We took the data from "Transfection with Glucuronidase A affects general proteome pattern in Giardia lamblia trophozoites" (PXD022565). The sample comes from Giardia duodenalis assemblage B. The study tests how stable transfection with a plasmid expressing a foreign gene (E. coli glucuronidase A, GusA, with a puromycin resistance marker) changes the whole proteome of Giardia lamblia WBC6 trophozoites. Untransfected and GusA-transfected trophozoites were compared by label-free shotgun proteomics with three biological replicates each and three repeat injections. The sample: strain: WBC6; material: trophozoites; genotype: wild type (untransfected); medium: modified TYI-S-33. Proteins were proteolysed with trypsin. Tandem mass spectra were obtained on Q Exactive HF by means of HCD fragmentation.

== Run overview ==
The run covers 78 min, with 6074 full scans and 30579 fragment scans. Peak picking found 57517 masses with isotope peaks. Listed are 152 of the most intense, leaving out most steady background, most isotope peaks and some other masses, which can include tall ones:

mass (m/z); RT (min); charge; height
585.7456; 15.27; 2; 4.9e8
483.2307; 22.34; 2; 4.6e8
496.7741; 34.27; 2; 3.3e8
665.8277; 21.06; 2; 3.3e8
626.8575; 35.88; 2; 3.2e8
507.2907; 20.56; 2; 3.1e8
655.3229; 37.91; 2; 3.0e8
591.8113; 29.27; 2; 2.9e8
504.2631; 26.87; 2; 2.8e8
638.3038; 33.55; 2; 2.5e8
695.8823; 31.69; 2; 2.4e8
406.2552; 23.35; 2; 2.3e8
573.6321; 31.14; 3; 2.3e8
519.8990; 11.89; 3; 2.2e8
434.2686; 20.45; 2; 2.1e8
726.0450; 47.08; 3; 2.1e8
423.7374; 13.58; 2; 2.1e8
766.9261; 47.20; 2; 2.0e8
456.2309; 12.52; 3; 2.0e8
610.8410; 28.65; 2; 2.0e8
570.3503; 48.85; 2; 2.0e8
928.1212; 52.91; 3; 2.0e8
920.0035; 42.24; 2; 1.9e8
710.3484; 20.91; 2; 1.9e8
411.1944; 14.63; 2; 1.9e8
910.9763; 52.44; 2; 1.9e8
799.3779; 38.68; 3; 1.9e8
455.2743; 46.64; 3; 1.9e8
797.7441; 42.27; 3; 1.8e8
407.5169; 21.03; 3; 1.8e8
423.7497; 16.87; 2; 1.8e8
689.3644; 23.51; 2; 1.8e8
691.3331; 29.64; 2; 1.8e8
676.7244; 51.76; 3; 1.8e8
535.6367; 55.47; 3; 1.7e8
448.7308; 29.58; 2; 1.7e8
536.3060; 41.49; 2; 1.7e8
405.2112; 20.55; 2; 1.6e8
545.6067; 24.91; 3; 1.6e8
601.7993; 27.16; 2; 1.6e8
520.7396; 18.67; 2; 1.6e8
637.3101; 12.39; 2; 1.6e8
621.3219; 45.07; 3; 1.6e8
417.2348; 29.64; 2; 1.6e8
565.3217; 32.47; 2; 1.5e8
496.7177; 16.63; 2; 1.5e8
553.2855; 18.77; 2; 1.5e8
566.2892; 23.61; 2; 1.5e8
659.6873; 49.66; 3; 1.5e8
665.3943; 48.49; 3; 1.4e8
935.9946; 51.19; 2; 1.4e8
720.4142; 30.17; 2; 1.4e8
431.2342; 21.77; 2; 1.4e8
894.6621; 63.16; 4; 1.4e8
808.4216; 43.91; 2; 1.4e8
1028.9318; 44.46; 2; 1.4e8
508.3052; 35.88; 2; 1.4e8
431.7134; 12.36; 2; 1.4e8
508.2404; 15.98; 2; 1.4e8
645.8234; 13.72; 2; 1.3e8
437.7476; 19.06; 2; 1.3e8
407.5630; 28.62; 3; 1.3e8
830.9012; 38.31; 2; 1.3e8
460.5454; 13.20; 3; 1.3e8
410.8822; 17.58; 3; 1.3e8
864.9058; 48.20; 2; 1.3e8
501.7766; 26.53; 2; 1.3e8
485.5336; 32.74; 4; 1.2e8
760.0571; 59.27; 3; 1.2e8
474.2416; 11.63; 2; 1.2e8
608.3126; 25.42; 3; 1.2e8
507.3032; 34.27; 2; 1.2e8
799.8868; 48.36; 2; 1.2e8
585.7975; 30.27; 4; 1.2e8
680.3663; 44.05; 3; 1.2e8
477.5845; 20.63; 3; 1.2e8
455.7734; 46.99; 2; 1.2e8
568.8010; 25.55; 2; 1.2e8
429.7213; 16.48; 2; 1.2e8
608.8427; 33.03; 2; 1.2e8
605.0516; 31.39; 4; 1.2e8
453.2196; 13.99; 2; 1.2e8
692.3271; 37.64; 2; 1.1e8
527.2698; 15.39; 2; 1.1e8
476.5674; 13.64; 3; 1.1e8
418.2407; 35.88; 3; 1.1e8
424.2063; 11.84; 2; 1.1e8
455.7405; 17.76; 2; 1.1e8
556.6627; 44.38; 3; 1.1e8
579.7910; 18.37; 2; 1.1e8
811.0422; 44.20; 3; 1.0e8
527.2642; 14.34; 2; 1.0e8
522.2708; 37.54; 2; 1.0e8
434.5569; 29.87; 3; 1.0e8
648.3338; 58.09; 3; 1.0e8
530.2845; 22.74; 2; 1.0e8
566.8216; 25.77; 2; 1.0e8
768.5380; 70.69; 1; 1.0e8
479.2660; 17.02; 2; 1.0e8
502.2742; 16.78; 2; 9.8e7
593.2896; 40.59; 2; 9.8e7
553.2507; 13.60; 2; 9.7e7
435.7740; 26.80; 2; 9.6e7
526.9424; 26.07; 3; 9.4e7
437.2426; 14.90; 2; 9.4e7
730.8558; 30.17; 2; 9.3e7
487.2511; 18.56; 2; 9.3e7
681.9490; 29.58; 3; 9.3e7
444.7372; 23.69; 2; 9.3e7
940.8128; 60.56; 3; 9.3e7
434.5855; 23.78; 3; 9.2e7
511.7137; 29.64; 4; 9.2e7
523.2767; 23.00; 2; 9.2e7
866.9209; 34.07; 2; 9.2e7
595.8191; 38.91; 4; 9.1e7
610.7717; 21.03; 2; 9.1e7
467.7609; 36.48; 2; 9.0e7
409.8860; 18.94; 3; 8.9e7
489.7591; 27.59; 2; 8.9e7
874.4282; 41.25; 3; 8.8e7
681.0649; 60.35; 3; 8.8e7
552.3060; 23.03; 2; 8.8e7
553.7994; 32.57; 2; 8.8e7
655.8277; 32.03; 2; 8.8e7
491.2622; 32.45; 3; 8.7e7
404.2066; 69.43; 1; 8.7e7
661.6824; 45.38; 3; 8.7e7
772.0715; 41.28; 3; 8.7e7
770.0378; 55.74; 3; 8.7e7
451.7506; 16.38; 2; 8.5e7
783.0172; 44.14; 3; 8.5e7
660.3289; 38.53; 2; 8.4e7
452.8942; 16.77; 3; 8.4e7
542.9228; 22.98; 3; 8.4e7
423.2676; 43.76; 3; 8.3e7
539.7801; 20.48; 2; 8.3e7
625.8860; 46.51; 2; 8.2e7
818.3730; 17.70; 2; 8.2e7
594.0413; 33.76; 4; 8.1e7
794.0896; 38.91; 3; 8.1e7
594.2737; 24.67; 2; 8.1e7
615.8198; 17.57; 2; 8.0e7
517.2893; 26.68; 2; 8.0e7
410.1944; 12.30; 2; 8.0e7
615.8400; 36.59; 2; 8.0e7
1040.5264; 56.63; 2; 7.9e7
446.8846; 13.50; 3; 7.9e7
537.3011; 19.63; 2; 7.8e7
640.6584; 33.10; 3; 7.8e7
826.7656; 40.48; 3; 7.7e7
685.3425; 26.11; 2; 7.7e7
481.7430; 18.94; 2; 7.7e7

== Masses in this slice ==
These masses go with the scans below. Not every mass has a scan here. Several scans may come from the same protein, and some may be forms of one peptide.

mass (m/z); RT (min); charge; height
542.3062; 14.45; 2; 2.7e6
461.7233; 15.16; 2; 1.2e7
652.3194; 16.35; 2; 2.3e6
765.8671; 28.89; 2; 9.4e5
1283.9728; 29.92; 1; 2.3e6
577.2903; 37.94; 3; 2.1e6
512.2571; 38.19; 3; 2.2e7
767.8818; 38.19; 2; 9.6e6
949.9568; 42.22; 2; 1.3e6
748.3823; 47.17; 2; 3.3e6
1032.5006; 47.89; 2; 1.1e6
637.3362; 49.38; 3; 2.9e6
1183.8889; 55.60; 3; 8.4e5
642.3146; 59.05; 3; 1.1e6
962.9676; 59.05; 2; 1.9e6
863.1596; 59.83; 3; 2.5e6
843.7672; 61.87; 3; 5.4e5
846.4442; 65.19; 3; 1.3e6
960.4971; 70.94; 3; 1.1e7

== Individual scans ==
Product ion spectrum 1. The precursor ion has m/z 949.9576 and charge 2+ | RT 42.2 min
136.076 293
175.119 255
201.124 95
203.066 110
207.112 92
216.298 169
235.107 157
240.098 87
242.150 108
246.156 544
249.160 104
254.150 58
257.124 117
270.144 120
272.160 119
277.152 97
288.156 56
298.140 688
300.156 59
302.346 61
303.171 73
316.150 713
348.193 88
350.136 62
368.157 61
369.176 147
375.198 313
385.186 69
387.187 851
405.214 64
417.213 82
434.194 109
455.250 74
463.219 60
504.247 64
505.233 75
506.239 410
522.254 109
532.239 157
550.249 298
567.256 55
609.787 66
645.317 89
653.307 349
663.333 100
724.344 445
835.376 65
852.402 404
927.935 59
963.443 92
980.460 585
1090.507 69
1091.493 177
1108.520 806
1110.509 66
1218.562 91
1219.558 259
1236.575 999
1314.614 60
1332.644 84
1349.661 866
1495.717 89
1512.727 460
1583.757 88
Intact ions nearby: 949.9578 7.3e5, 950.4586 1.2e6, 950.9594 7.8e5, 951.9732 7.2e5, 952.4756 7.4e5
ID: DSLAYLQQQQAFMEAR (confidence 99%)
Interpreted peaks:
136.076: immonium Y
175.119: y1
201.124: int. SL
203.066: b2
207.112: int. AY-CO
235.107: int. AY
242.150: int. LQ
246.156: y2
249.160: int. YL-CO
254.150: int. SLA-H2O
257.124: int. QQ
272.160: int. SLA
277.152: int. YL
288.156: a3
298.140: b3-H2O
316.150: b3
348.193: int. LAY
369.176: b4-H2O
375.198: y3
385.186: int. QQQ
387.187: b4
405.214: int. YLQ
506.239: y4
522.254: a5
532.239: b5-H2O
550.249: b5
609.787: y10-H2O++
645.317: b6-H2O
653.307: y5
663.333: b6
724.344: y6
835.376: y7-NH3
852.402: y7
963.443: y8-NH3
980.460: y8
1090.507: y9-H2O
1091.493: y9-NH3
1108.520: y9
1218.562: y10-H2O
1219.558: y10-NH3
1236.575: y10
1332.644: y11-NH3
1349.661: y11
1512.727: y12
1583.757: y13

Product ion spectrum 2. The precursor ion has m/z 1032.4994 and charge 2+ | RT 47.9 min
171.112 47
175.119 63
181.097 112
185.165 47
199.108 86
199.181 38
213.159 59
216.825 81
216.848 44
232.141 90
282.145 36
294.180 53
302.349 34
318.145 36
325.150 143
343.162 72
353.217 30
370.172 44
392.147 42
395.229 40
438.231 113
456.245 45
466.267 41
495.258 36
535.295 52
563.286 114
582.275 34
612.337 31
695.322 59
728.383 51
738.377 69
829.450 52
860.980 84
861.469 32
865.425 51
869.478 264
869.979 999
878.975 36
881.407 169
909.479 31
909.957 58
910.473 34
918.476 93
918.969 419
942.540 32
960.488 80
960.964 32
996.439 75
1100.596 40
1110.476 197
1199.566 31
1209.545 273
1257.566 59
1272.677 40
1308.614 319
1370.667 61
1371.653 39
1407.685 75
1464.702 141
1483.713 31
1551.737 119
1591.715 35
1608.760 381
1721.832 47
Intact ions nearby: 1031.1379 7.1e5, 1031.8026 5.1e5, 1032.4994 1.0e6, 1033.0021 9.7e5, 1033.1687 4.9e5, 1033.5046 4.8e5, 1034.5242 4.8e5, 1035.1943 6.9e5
ID: GSPTIGSGVVVNDWC[Carbamidomethyl]GFVGR (confidence 99%)
Interpreted peaks:
171.112: int. IG
175.119: y1
181.097: int. PT-H2O
199.108: int. PT
232.141: y2
325.150: b4-H2O
343.162: b4
438.231: b5-H2O
456.245: b5
495.258: b6-H2O
535.295: y5
695.322: y6
738.377: b9-H2O
881.407: y7
960.488: y18++
996.439: y8
1110.476: y9
1209.545: y10
1308.614: y11
1407.685: y12
1464.702: y13
1551.737: y14
1591.715: y15-NH3
1608.760: y15
1721.832: y16

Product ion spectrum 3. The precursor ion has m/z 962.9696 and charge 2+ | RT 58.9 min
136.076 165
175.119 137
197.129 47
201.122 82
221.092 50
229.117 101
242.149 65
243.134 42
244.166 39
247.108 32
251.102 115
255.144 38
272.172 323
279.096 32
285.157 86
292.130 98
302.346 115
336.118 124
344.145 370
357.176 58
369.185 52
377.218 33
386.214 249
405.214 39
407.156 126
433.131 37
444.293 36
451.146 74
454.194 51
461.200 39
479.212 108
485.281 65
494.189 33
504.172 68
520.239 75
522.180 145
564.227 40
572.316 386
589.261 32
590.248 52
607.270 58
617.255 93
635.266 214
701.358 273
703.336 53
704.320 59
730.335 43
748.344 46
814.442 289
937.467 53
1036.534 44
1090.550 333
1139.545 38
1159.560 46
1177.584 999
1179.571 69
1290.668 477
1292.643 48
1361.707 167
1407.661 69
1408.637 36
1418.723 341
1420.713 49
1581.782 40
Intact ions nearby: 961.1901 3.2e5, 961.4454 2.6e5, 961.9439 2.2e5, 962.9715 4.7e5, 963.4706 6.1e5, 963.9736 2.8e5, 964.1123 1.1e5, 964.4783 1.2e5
ID: LDDYGALSEFLESVNPR (confidence 99%)
Interpreted peaks:
136.076: immonium Y
175.119: y1
201.122: a2
221.092: int. YG
229.117: b2
242.149: int. GAL
243.134: int. LE
251.102: int. DY-CO
255.144: y2-NH3
272.172: y2
279.096: int. DY
292.130: int. YGA
336.118: int. DYG
344.145: b3
369.185: y3-NH3
386.214: y3
405.214: int. YGAL
407.156: int. DYGA
451.146: int. DDYG
485.281: y4
564.227: b5
572.316: y5
607.270: a6
617.255: b6-H2O
635.266: b6
701.358: y6
730.335: b7-H2O
748.344: b7
814.442: y7
1090.550: y9
1159.560: y10-H2O
1177.584: y10
1290.668: y11
1361.707: y12
1418.723: y13
1581.782: y14

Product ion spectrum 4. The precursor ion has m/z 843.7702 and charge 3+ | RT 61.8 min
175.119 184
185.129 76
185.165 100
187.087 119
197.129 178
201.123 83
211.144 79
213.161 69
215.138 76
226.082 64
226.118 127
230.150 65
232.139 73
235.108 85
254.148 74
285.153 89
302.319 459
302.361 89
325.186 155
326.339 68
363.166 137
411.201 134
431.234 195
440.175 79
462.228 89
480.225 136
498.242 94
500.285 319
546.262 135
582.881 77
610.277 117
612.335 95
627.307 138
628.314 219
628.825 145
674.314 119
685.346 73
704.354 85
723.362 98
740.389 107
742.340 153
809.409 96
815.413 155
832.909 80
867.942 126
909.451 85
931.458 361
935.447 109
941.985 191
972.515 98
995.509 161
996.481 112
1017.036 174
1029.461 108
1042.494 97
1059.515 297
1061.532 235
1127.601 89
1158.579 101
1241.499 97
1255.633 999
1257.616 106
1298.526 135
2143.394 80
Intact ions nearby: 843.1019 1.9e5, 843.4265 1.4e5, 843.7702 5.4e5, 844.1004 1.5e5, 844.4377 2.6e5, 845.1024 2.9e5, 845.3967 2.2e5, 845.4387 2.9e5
ID: QNDVVALWSFLPVQSGLQDAQGR as its M+1 isotope (confidence 99%)
Interpreted peaks:
175.119: y1
185.129: int. AL
197.129: int. PV
211.144: int. LP
226.082: b2-NH3
232.139: y2
235.108: int. SF
325.186: int. PVQ
431.234: y4
440.175: b4-NH3
546.262: y5
610.277: b6-NH3
627.307: b6
628.314: y12++
674.314: y6
723.362: b7-NH3
740.389: b7
909.451: b8-NH3
931.458: y9
996.481: b9-NH3
1042.494: y10-NH3
1059.515: y10
1158.579: y11
1255.633: y12

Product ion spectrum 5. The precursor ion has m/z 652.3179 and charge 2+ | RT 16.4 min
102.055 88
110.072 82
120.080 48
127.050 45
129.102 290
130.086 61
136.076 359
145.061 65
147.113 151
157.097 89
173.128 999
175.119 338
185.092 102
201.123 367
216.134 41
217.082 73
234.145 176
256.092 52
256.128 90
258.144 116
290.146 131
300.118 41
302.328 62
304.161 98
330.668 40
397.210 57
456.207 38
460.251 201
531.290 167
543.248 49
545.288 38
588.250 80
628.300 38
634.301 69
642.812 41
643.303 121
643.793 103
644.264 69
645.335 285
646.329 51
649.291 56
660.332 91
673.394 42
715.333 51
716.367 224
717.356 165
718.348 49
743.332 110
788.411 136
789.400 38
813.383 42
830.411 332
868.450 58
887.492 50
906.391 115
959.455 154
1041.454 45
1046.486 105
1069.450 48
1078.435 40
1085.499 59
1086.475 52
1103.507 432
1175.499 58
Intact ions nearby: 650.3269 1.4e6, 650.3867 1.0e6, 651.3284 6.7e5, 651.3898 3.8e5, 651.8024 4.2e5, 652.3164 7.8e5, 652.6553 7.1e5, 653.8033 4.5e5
ID: SLGSENANAGVER (confidence 99%)
Interpreted peaks:
102.055: immonium E
127.050: int. GS-H2O
129.102: int. GV-CO
145.061: int. GS
157.097: int. GV
173.128: a2
175.119: y1
201.123: b2
217.082: int. SE
258.144: b3
304.161: y2
456.207: b5-H2O
460.251: y4
531.290: y5
543.248: y11-H2O++
628.300: y6-NH3
645.335: y6
716.367: y7
813.383: y8-NH3
830.411: y8
959.455: y9
1046.486: y10
1085.499: y11-H2O
1086.475: y11-NH3
1103.507: y11
Probably mixed in: SPALKENAGPSDAGPTNNSK (3+, m/z 652.32): y1 147.113, b2 185.092, y2 234.145, b3 256.128, y6 660.332, y7 717.356, b9 868.450

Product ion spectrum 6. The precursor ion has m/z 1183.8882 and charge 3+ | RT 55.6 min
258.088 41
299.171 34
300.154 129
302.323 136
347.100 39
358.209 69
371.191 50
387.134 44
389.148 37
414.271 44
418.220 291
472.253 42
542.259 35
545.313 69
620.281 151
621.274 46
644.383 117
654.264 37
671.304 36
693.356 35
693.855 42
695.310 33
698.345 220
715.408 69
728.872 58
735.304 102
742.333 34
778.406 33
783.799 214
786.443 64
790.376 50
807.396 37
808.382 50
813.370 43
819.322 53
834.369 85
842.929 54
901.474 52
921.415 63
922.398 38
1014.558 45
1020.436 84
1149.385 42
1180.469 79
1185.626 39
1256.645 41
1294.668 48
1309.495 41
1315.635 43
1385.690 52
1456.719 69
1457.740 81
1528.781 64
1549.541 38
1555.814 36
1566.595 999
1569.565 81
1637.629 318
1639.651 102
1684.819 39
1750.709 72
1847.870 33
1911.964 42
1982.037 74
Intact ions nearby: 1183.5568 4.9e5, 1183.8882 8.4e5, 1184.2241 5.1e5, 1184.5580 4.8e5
ID: KTALMVAADLGNAEAVELLAPC[Carbamidomethyl]EC[Carbamidomethyl]GEVDSDGWR as its M+2 isotope (confidence 99%)
Interpreted peaks:
258.088: int. PC[Carbamidomethyl]
300.154: int. ADL
347.100: int. EC[Carbamidomethyl]G
358.209: b7++
371.191: int. AADL
387.134: int. PC[Carbamidomethyl]E
414.271: b4
418.220: y3
545.313: b5
620.281: y5
644.383: b6
693.356: b14++
693.855: b14++ M+1
715.408: b7
728.872: b15++
735.304: y6
778.406: b16++
783.799: y13++
786.443: b8
819.322: y14++
834.369: y7
842.929: b17++
901.474: b9
1014.558: b10
1020.436: y9
1180.469: y10
1185.626: b12
1256.645: b13
1309.495: y11
1385.690: b14
1456.719: b15
1549.541: y13-NH3
1555.814: b16
1566.595: y13
1637.629: y14
1750.709: y15
1982.037: b20

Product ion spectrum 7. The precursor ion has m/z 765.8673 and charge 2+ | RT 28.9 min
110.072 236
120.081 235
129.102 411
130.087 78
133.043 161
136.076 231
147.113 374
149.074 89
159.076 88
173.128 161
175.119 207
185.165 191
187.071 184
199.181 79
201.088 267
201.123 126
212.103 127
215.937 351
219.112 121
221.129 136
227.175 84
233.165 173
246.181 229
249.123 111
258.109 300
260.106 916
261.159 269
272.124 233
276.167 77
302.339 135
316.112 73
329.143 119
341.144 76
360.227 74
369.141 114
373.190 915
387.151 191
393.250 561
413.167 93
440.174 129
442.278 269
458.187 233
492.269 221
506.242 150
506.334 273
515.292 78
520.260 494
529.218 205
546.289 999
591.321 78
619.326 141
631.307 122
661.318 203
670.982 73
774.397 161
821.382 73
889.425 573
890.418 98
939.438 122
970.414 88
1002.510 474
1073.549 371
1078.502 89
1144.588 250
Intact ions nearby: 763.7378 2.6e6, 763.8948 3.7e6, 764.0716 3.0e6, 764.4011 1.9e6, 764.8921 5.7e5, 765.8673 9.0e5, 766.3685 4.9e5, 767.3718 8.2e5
ID: ADAEAAIDIDPNSTK (confidence 99%)
Interpreted peaks:
129.102: y1-H2O
130.087: y1-NH3
147.113: y1
159.076: a2
187.071: b2
258.109: b3
272.124: int. AEA
316.112: int. DAE
369.141: b4-H2O
387.151: b4
440.174: b5-H2O
458.187: b5
546.289: y5
661.318: y6
774.397: y7
889.425: y8
1002.510: y9
1073.549: y10
1144.588: y11

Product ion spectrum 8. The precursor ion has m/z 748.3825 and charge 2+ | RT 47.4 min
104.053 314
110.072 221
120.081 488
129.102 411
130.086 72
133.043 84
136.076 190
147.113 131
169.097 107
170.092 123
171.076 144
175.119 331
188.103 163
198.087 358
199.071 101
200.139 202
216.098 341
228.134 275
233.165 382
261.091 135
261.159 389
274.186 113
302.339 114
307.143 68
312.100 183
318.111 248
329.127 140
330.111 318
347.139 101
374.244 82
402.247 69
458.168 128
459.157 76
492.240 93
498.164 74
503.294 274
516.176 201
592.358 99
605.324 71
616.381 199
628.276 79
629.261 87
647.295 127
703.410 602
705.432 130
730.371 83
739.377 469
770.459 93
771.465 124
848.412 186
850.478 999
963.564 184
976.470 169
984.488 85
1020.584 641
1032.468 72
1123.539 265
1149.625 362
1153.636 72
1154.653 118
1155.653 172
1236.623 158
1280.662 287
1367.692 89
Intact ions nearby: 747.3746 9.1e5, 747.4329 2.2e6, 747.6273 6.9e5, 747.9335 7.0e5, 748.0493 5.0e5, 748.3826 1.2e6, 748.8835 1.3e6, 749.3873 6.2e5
ID: QSMEGLFSLTQVR (confidence 99%)
Interpreted peaks:
104.053: immonium M
120.081: immonium F
175.119: y1
188.103: a2
198.087: b2-H2O
199.071: b2-NH3
200.139: int. QV-CO
216.098: b2
228.134: int. QV
233.165: int. LF-CO
261.091: int. ME
261.159: int. LF
274.186: y2
318.111: int. MEG
329.127: b3-H2O
330.111: b3-NH3
347.139: b3
402.247: y3
458.168: b4-H2O
459.157: b4-NH3
503.294: y4
516.176: b5-NH3
616.381: y5
628.276: b6-H2O
629.261: b6-NH3
703.410: y6
739.377: parent-H2O++
850.478: y7
963.564: y8
1020.584: y9
1149.625: y10
1280.662: y11
1367.692: y12

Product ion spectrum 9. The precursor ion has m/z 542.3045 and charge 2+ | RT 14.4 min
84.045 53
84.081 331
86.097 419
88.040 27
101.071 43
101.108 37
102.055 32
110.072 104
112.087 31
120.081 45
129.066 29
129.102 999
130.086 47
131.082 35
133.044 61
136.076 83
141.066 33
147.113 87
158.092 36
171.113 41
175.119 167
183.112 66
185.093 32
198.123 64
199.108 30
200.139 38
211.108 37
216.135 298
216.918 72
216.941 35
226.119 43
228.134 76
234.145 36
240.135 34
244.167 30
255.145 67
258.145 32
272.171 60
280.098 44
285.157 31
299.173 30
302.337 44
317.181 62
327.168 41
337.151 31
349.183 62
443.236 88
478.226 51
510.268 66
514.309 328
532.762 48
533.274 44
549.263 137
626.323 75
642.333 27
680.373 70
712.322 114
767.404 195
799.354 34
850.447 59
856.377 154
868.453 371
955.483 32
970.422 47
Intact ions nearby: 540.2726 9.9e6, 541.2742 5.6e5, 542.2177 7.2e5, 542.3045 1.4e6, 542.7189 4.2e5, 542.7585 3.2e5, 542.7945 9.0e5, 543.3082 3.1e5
ID: QRTKSPGPGR (confidence 25%); or SPAGRQRSPK (confidence 5%)
Different peptides fit this precursor.
From: Uncharacterized protein (QR46_0065, A0A132P0S3), if the peptide is right
Interpreted peaks, assuming the first:
84.045: immonium Q-NH3
84.081: immonium K-NH3
101.071: a1
101.108: immonium K
112.087: immonium R-NH3
158.092: y1-NH3
175.119: y1
514.309: b4
680.373: b6-H2O
Probably mixed in: LNGSYAESSR (2+, m/z 542.26): b2 228.134, b3 285.157, y3 349.183, y4 478.226, y5 549.263, y6 712.322, y7 799.354, y8 856.377, y9 970.422

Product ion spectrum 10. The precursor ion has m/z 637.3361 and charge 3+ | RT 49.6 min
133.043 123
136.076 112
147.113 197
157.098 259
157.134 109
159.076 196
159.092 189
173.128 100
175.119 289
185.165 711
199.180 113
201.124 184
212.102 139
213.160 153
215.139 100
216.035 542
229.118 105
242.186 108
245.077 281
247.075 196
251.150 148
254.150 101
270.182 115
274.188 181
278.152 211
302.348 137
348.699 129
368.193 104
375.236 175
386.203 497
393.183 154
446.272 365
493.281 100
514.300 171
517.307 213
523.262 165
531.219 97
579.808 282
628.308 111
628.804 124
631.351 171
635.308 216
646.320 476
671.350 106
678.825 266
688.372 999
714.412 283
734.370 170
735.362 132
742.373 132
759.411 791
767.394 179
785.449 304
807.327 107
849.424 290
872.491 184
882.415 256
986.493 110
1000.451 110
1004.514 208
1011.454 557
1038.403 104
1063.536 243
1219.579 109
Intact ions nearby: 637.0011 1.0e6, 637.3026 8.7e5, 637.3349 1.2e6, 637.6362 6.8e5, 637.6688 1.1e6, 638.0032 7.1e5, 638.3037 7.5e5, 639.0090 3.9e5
ID: LVDLLHENELVLEDMK (confidence 99%)
Interpreted peaks:
147.113: y1
185.165: a2
213.160: b2
278.152: y2
393.183: y3
523.262: b9-H2O++
579.808: b10-H2O++
635.308: y5
678.825: y11++
734.370: y6
735.362: y12++
759.411: b13++
849.424: y14++
1063.536: b9
1219.579: y10

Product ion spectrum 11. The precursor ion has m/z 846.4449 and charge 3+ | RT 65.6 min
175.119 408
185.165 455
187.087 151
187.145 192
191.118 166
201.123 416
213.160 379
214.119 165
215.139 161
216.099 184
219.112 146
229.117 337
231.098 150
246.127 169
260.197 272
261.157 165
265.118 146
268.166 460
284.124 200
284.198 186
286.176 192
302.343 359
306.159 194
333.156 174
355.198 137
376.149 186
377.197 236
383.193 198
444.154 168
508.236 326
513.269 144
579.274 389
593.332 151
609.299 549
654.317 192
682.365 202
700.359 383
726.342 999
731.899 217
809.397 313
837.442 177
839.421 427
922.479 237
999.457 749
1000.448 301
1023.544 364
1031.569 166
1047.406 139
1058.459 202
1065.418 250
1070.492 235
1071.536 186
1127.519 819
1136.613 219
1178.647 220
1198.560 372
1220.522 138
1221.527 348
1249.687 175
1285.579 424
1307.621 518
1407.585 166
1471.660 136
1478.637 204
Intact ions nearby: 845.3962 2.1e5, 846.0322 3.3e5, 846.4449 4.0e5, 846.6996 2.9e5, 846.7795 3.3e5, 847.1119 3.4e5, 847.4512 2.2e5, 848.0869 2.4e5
ID: FANLTNNSAVNAAILTLTDEGLFK (confidence 90%)
Interpreted peaks:
191.118: a2
219.112: b2
333.156: b3
593.332: y5
809.397: y7
922.479: y8
1023.544: y9
1136.613: y10
1249.687: y11

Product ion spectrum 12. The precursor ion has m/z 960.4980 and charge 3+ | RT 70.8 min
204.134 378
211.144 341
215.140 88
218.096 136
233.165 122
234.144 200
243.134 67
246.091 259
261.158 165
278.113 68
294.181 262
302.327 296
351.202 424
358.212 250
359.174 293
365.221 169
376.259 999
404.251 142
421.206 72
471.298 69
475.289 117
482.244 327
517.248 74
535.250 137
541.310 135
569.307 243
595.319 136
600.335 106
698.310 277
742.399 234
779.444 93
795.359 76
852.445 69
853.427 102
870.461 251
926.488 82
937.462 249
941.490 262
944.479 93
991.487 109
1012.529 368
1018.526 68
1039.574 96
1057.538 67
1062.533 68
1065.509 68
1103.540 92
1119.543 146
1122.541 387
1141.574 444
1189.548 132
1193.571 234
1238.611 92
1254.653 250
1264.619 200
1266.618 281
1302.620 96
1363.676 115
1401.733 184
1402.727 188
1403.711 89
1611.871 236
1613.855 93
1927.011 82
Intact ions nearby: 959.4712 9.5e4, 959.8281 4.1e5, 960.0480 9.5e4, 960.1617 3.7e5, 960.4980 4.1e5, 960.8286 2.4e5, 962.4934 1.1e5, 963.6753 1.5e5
ID: YNKEYPPVAGFPLFLEAAQFLMFGK as its M+2 isotope (confidence 99%)
Interpreted peaks:
204.134: y2
211.144: int. PL
215.140: int. LE-CO
233.165: int. LF-CO
243.134: int. LE
261.158: int. LF
278.113: b2
294.181: int. PPV
351.202: y3
358.212: int. FPL
365.221: int. PPVA
421.206: int. KEY
471.298: int. PLFL
482.244: y4
517.248: b4-H2O
535.250: b4
569.307: int. PPVAGF
595.319: y5
600.335: int. PLFLE
698.310: b5
742.399: y6
795.359: b6
853.427: y7-NH3
870.461: y7
941.490: y8
991.487: b8
1012.529: y9
1062.533: b9
1119.543: b10
1141.574: y10
1254.653: y11
1266.618: b11
1363.676: b12
1401.733: y12
1402.727: y12 M+1
1611.871: y14

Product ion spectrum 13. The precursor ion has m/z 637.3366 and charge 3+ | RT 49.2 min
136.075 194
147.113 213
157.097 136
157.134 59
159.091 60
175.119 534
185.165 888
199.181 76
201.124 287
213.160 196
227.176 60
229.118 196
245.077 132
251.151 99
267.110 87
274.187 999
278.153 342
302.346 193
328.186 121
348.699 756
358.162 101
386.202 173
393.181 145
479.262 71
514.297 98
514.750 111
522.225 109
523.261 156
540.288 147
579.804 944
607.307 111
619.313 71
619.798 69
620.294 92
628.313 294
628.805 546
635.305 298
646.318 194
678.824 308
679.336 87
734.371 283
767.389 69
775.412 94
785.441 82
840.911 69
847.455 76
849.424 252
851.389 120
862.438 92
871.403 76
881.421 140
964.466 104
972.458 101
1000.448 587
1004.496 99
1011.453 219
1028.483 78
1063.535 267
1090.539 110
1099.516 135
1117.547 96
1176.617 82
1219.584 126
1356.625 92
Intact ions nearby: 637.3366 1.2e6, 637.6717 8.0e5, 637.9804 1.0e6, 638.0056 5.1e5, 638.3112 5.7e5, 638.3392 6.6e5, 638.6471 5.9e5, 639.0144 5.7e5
The same precursor as scan 10 and at about the same time. Recurring here: scan 10's y1, y2, y3, y5, y6, y10, y11++ and y14++.
ID: LVDLLHENELVLEDMK (confidence 99%)
Interpreted peaks:
147.113: y1
185.165: a2
213.160: b2
278.153: y2
328.186: b3
358.162: int. LED
393.181: y3
479.262: int. DLLH
522.225: y4
523.261: b9-H2O++
579.804: b10-H2O++
635.305: y5
678.824: y11++
734.371: y6
840.911: y14-NH3++
847.455: y7
849.424: y14++
1063.535: b9
1090.539: y9
1176.617: b10
1219.584: y10
1356.625: y11

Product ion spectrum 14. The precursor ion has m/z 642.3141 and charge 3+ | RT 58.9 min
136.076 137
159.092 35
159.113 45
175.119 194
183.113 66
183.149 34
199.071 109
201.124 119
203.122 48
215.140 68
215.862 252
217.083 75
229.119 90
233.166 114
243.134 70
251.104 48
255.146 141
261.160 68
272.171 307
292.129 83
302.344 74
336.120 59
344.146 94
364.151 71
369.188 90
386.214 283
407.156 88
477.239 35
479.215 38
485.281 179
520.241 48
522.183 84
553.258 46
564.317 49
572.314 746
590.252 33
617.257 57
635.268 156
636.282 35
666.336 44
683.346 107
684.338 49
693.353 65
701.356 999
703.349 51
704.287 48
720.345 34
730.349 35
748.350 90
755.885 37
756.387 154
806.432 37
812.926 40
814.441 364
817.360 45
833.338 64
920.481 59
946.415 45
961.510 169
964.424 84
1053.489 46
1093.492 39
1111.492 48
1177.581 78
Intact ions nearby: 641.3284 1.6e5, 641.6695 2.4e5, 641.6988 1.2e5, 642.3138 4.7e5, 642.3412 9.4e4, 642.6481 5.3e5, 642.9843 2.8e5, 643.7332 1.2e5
The same neutral mass as scan 3, at another charge and at about the same time. Shared peaks include scan 3's y1, y2, y3, y4, y5, y6, y7 and y10.
ID: LDDYGALSEFLESVNPR (confidence 99%)
Interpreted peaks:
136.076: immonium Y
175.119: y1
199.071: int. SE-H2O
201.124: a2
215.140: int. LE-CO
217.083: int. SE
229.119: b2
233.166: int. FL-CO
243.134: int. LE
255.146: y2-NH3
261.160: int. FL
272.171: y2
292.129: int. YGA
336.120: int. DYG
344.146: b3
364.151: int. SEF
369.188: y3-NH3
386.214: y3
407.156: int. DYGA
485.281: y4
572.314: y5
617.257: b6-H2O
635.268: b6
683.346: y6-H2O
701.356: y6
748.350: b7
814.441: y7
946.415: b9-H2O
961.510: y8
964.424: b9
1093.492: b10-H2O
1111.492: b10
1177.581: y10

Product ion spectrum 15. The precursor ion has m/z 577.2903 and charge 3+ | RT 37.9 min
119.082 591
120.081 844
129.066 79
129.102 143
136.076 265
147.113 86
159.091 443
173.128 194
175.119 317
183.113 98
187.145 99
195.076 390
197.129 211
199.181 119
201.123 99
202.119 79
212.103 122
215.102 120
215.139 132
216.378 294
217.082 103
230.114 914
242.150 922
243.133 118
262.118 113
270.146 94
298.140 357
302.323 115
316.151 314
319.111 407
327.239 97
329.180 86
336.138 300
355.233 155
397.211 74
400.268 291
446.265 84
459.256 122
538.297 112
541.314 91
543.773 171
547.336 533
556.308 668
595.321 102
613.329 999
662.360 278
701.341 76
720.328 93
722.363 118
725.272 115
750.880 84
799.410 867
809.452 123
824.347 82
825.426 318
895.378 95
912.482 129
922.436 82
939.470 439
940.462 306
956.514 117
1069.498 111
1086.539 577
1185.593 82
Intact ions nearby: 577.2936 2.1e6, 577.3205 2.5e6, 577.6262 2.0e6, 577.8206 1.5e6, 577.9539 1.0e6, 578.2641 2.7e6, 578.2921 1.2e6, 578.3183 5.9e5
ID: TQVDTVFNYDFPKR (confidence 99%)
Interpreted peaks:
120.081: immonium F
136.076: immonium Y
175.119: y1
202.119: a2
212.103: b2-H2O
230.114: b2
298.140: int. VDT-H2O
316.151: int. VDT
329.180: b3
400.268: y3
543.773: y8++
547.336: y4
662.360: y5
701.341: y11++
750.880: y12++
825.426: y6
922.436: y7-NH3
939.470: y7
1086.539: y8
Probably mixed in: GALLWGPPGTGK (2+, m/z 577.32): b2 129.066, y1 147.113, b3 242.150, b4 355.233, y5 459.256, b5 541.314, y6 556.308, y7 613.329, y8 799.410

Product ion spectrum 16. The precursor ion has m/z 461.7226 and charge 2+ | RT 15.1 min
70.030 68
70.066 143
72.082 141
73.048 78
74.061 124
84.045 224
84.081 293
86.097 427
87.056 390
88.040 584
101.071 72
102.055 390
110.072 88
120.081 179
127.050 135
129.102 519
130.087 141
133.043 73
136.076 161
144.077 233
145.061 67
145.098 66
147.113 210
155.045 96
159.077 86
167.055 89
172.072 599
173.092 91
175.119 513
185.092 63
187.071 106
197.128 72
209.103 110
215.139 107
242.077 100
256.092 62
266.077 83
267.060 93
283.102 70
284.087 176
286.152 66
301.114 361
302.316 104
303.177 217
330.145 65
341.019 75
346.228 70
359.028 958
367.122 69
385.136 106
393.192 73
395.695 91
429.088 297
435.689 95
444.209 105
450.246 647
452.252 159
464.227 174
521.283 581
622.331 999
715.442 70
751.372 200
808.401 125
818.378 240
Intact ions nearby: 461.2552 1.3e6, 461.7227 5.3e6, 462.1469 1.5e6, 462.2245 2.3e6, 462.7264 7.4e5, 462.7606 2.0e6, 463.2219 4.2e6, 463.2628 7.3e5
ID: NGETAFQR (confidence 99%)
Interpreted peaks:
74.061: immonium T
84.045: immonium E-H2O
87.056: a1
101.071: immonium Q
102.055: immonium E
120.081: immonium F
144.077: a2
145.098: int. TA-CO
155.045: b2-NH3
159.077: int. GE-CO
172.072: b2
173.092: int. TA
175.119: y1
187.071: int. GE
283.102: b3-H2O
284.087: b3-NH3
286.152: y2-NH3
301.114: b3
303.177: y2
385.136: b4-NH3
395.695: y7-H2O++
450.246: y3
521.283: y4
622.331: y5
751.372: y6
808.401: y7

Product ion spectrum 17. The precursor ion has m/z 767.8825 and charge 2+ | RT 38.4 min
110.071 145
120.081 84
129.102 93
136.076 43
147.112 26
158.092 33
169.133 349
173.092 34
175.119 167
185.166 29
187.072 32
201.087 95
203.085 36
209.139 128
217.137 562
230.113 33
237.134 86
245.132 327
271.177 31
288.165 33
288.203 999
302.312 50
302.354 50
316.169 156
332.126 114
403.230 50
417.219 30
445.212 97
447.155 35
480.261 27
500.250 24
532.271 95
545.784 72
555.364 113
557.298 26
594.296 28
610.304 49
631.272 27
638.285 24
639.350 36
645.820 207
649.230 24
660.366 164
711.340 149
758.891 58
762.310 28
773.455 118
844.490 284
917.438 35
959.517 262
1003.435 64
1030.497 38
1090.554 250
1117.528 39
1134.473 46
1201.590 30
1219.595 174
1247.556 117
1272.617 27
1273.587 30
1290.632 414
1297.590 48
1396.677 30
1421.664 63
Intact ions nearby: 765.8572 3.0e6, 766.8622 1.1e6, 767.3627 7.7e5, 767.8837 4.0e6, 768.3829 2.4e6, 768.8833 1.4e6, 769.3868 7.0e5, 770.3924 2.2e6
ID: IMAEMDALKEDLR (confidence 99%)
Interpreted peaks:
158.092: y1-NH3
173.092: int. AE-CO
175.119: y1
187.072: int. DA
201.087: int. AE
203.085: int. MA
217.137: a2
245.132: b2
271.177: y2-NH3
288.203: y2
316.169: b3
332.126: int. MAE
403.230: y3
417.219: a4
445.212: b4
447.155: int. AEMD
480.261: y8++
532.271: y4
545.784: y9++
610.304: y10++
645.820: y11++
660.366: y5
711.340: y12++
762.310: b7
773.455: y6
844.490: y7
959.517: y8
1090.554: y9
1201.590: y10-H2O
1219.595: y10
1247.556: b11
1272.617: y11-H2O
1290.632: y11
1421.664: y12

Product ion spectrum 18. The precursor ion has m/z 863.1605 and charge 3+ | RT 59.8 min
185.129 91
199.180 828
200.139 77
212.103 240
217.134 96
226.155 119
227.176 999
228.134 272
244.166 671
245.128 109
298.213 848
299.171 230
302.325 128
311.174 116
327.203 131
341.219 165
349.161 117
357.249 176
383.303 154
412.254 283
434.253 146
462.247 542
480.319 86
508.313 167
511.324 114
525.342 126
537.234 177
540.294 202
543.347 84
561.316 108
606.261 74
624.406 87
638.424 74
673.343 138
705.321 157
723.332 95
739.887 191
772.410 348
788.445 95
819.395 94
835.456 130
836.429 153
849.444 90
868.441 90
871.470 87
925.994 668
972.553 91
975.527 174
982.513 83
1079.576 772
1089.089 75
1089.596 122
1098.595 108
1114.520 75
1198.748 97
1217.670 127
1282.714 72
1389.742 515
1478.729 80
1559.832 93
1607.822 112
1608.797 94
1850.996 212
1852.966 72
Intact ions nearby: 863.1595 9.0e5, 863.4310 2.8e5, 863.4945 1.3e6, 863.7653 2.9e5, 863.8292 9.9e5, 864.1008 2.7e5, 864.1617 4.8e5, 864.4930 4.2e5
ID: LLAINLVPGHGLPNVPFYESVLPK (confidence 99%)
Interpreted peaks:
185.129: int. LA
199.180: a2
200.139: int. IN-CO
212.103: int. PN
217.134: int. PF-CO
226.155: y2-H2O
227.176: b2
228.134: int. IN
244.166: y2
245.128: int. PF
298.213: b3
299.171: int. AIN
327.203: int. NLV
341.219: int. INL
349.161: int. PGHG
357.249: y3
412.254: int. LAIN
462.247: int. PGHGL
508.313: b5-NH3
525.342: b5
537.234: int. PFYE
540.294: y9++
543.347: y5
638.424: b6
723.332: int. PFYESV
835.456: y7
925.994: y17++
975.527: y18++
982.513: y8
1079.576: y9
1089.089: y20++
1089.596: y20++ M+1
1389.742: y12
1559.832: y14
1850.996: y17

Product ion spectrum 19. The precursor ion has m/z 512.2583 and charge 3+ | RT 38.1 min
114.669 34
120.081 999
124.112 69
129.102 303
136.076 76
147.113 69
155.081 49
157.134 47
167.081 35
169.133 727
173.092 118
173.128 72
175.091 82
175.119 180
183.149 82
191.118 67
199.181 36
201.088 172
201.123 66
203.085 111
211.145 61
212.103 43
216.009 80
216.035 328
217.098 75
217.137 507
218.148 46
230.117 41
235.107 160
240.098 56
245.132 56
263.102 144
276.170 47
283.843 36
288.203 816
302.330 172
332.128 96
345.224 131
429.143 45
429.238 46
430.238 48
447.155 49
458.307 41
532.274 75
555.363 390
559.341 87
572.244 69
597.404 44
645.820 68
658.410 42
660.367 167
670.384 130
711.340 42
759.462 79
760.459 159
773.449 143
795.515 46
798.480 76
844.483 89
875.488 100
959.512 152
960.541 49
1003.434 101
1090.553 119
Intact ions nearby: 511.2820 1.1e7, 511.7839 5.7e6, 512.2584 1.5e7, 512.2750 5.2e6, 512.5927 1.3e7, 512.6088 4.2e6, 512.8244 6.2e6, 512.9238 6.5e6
Same neutral mass as scan 17, in a different charge state and at about the same time. Shared peaks include scan 17's y4, y5, y6, y7, y8, y9, y11++ and y12++.
ID: IMAEMDALKEDLR (confidence 99%)
Interpreted peaks:
175.119: y1
217.137: a2
245.132: b2
288.203: y2
332.128: int. MAE
447.155: int. AEMD
532.274: y4
645.820: y11++
660.367: y5
711.340: y12++
773.449: y6
844.483: y7
959.512: y8
1090.553: y9

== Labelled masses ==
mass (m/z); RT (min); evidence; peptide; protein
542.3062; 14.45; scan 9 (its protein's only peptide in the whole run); QRTKSPGPGR (only a guess); Uncharacterized protein (A0A132P0S3), if the peptide is right (rests on one peptide)
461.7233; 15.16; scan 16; NGETAFQR; -
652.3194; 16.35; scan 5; SLGSENANAGVER; -
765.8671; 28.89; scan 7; ADAEAAIDIDPNSTK; -
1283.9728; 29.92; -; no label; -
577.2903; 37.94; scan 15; TQVDTVFNYDFPKR; -
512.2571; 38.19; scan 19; IMAEMDALKEDLR; -
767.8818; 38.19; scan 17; IMAEMDALKEDLR; -
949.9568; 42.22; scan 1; DSLAYLQQQQAFMEAR; -
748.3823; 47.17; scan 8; QSMEGLFSLTQVR; -
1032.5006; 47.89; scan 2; GSPTIGSGVVVNDWC[Carbamidomethyl]GFVGR; -
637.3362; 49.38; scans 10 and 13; LVDLLHENELVLEDMK; -
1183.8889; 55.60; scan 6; KTALMVAADLGNAEAVELLAPC[Carbamidomethyl]EC[Carbamidomethyl]GEVDSDGWR as its M+2 isotope; -
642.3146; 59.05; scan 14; LDDYGALSEFLESVNPR; -
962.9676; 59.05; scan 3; LDDYGALSEFLESVNPR; -
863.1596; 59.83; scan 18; LLAINLVPGHGLPNVPFYESVLPK; -
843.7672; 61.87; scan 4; QNDVVALWSFLPVQSGLQDAQGR as its M+1 isotope; -
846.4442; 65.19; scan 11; FANLTNNSAVNAAILTLTDEGLFK; -
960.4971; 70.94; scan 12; YNKEYPPVAGFPLFLEAAQFLMFGK as its M+2 isotope; -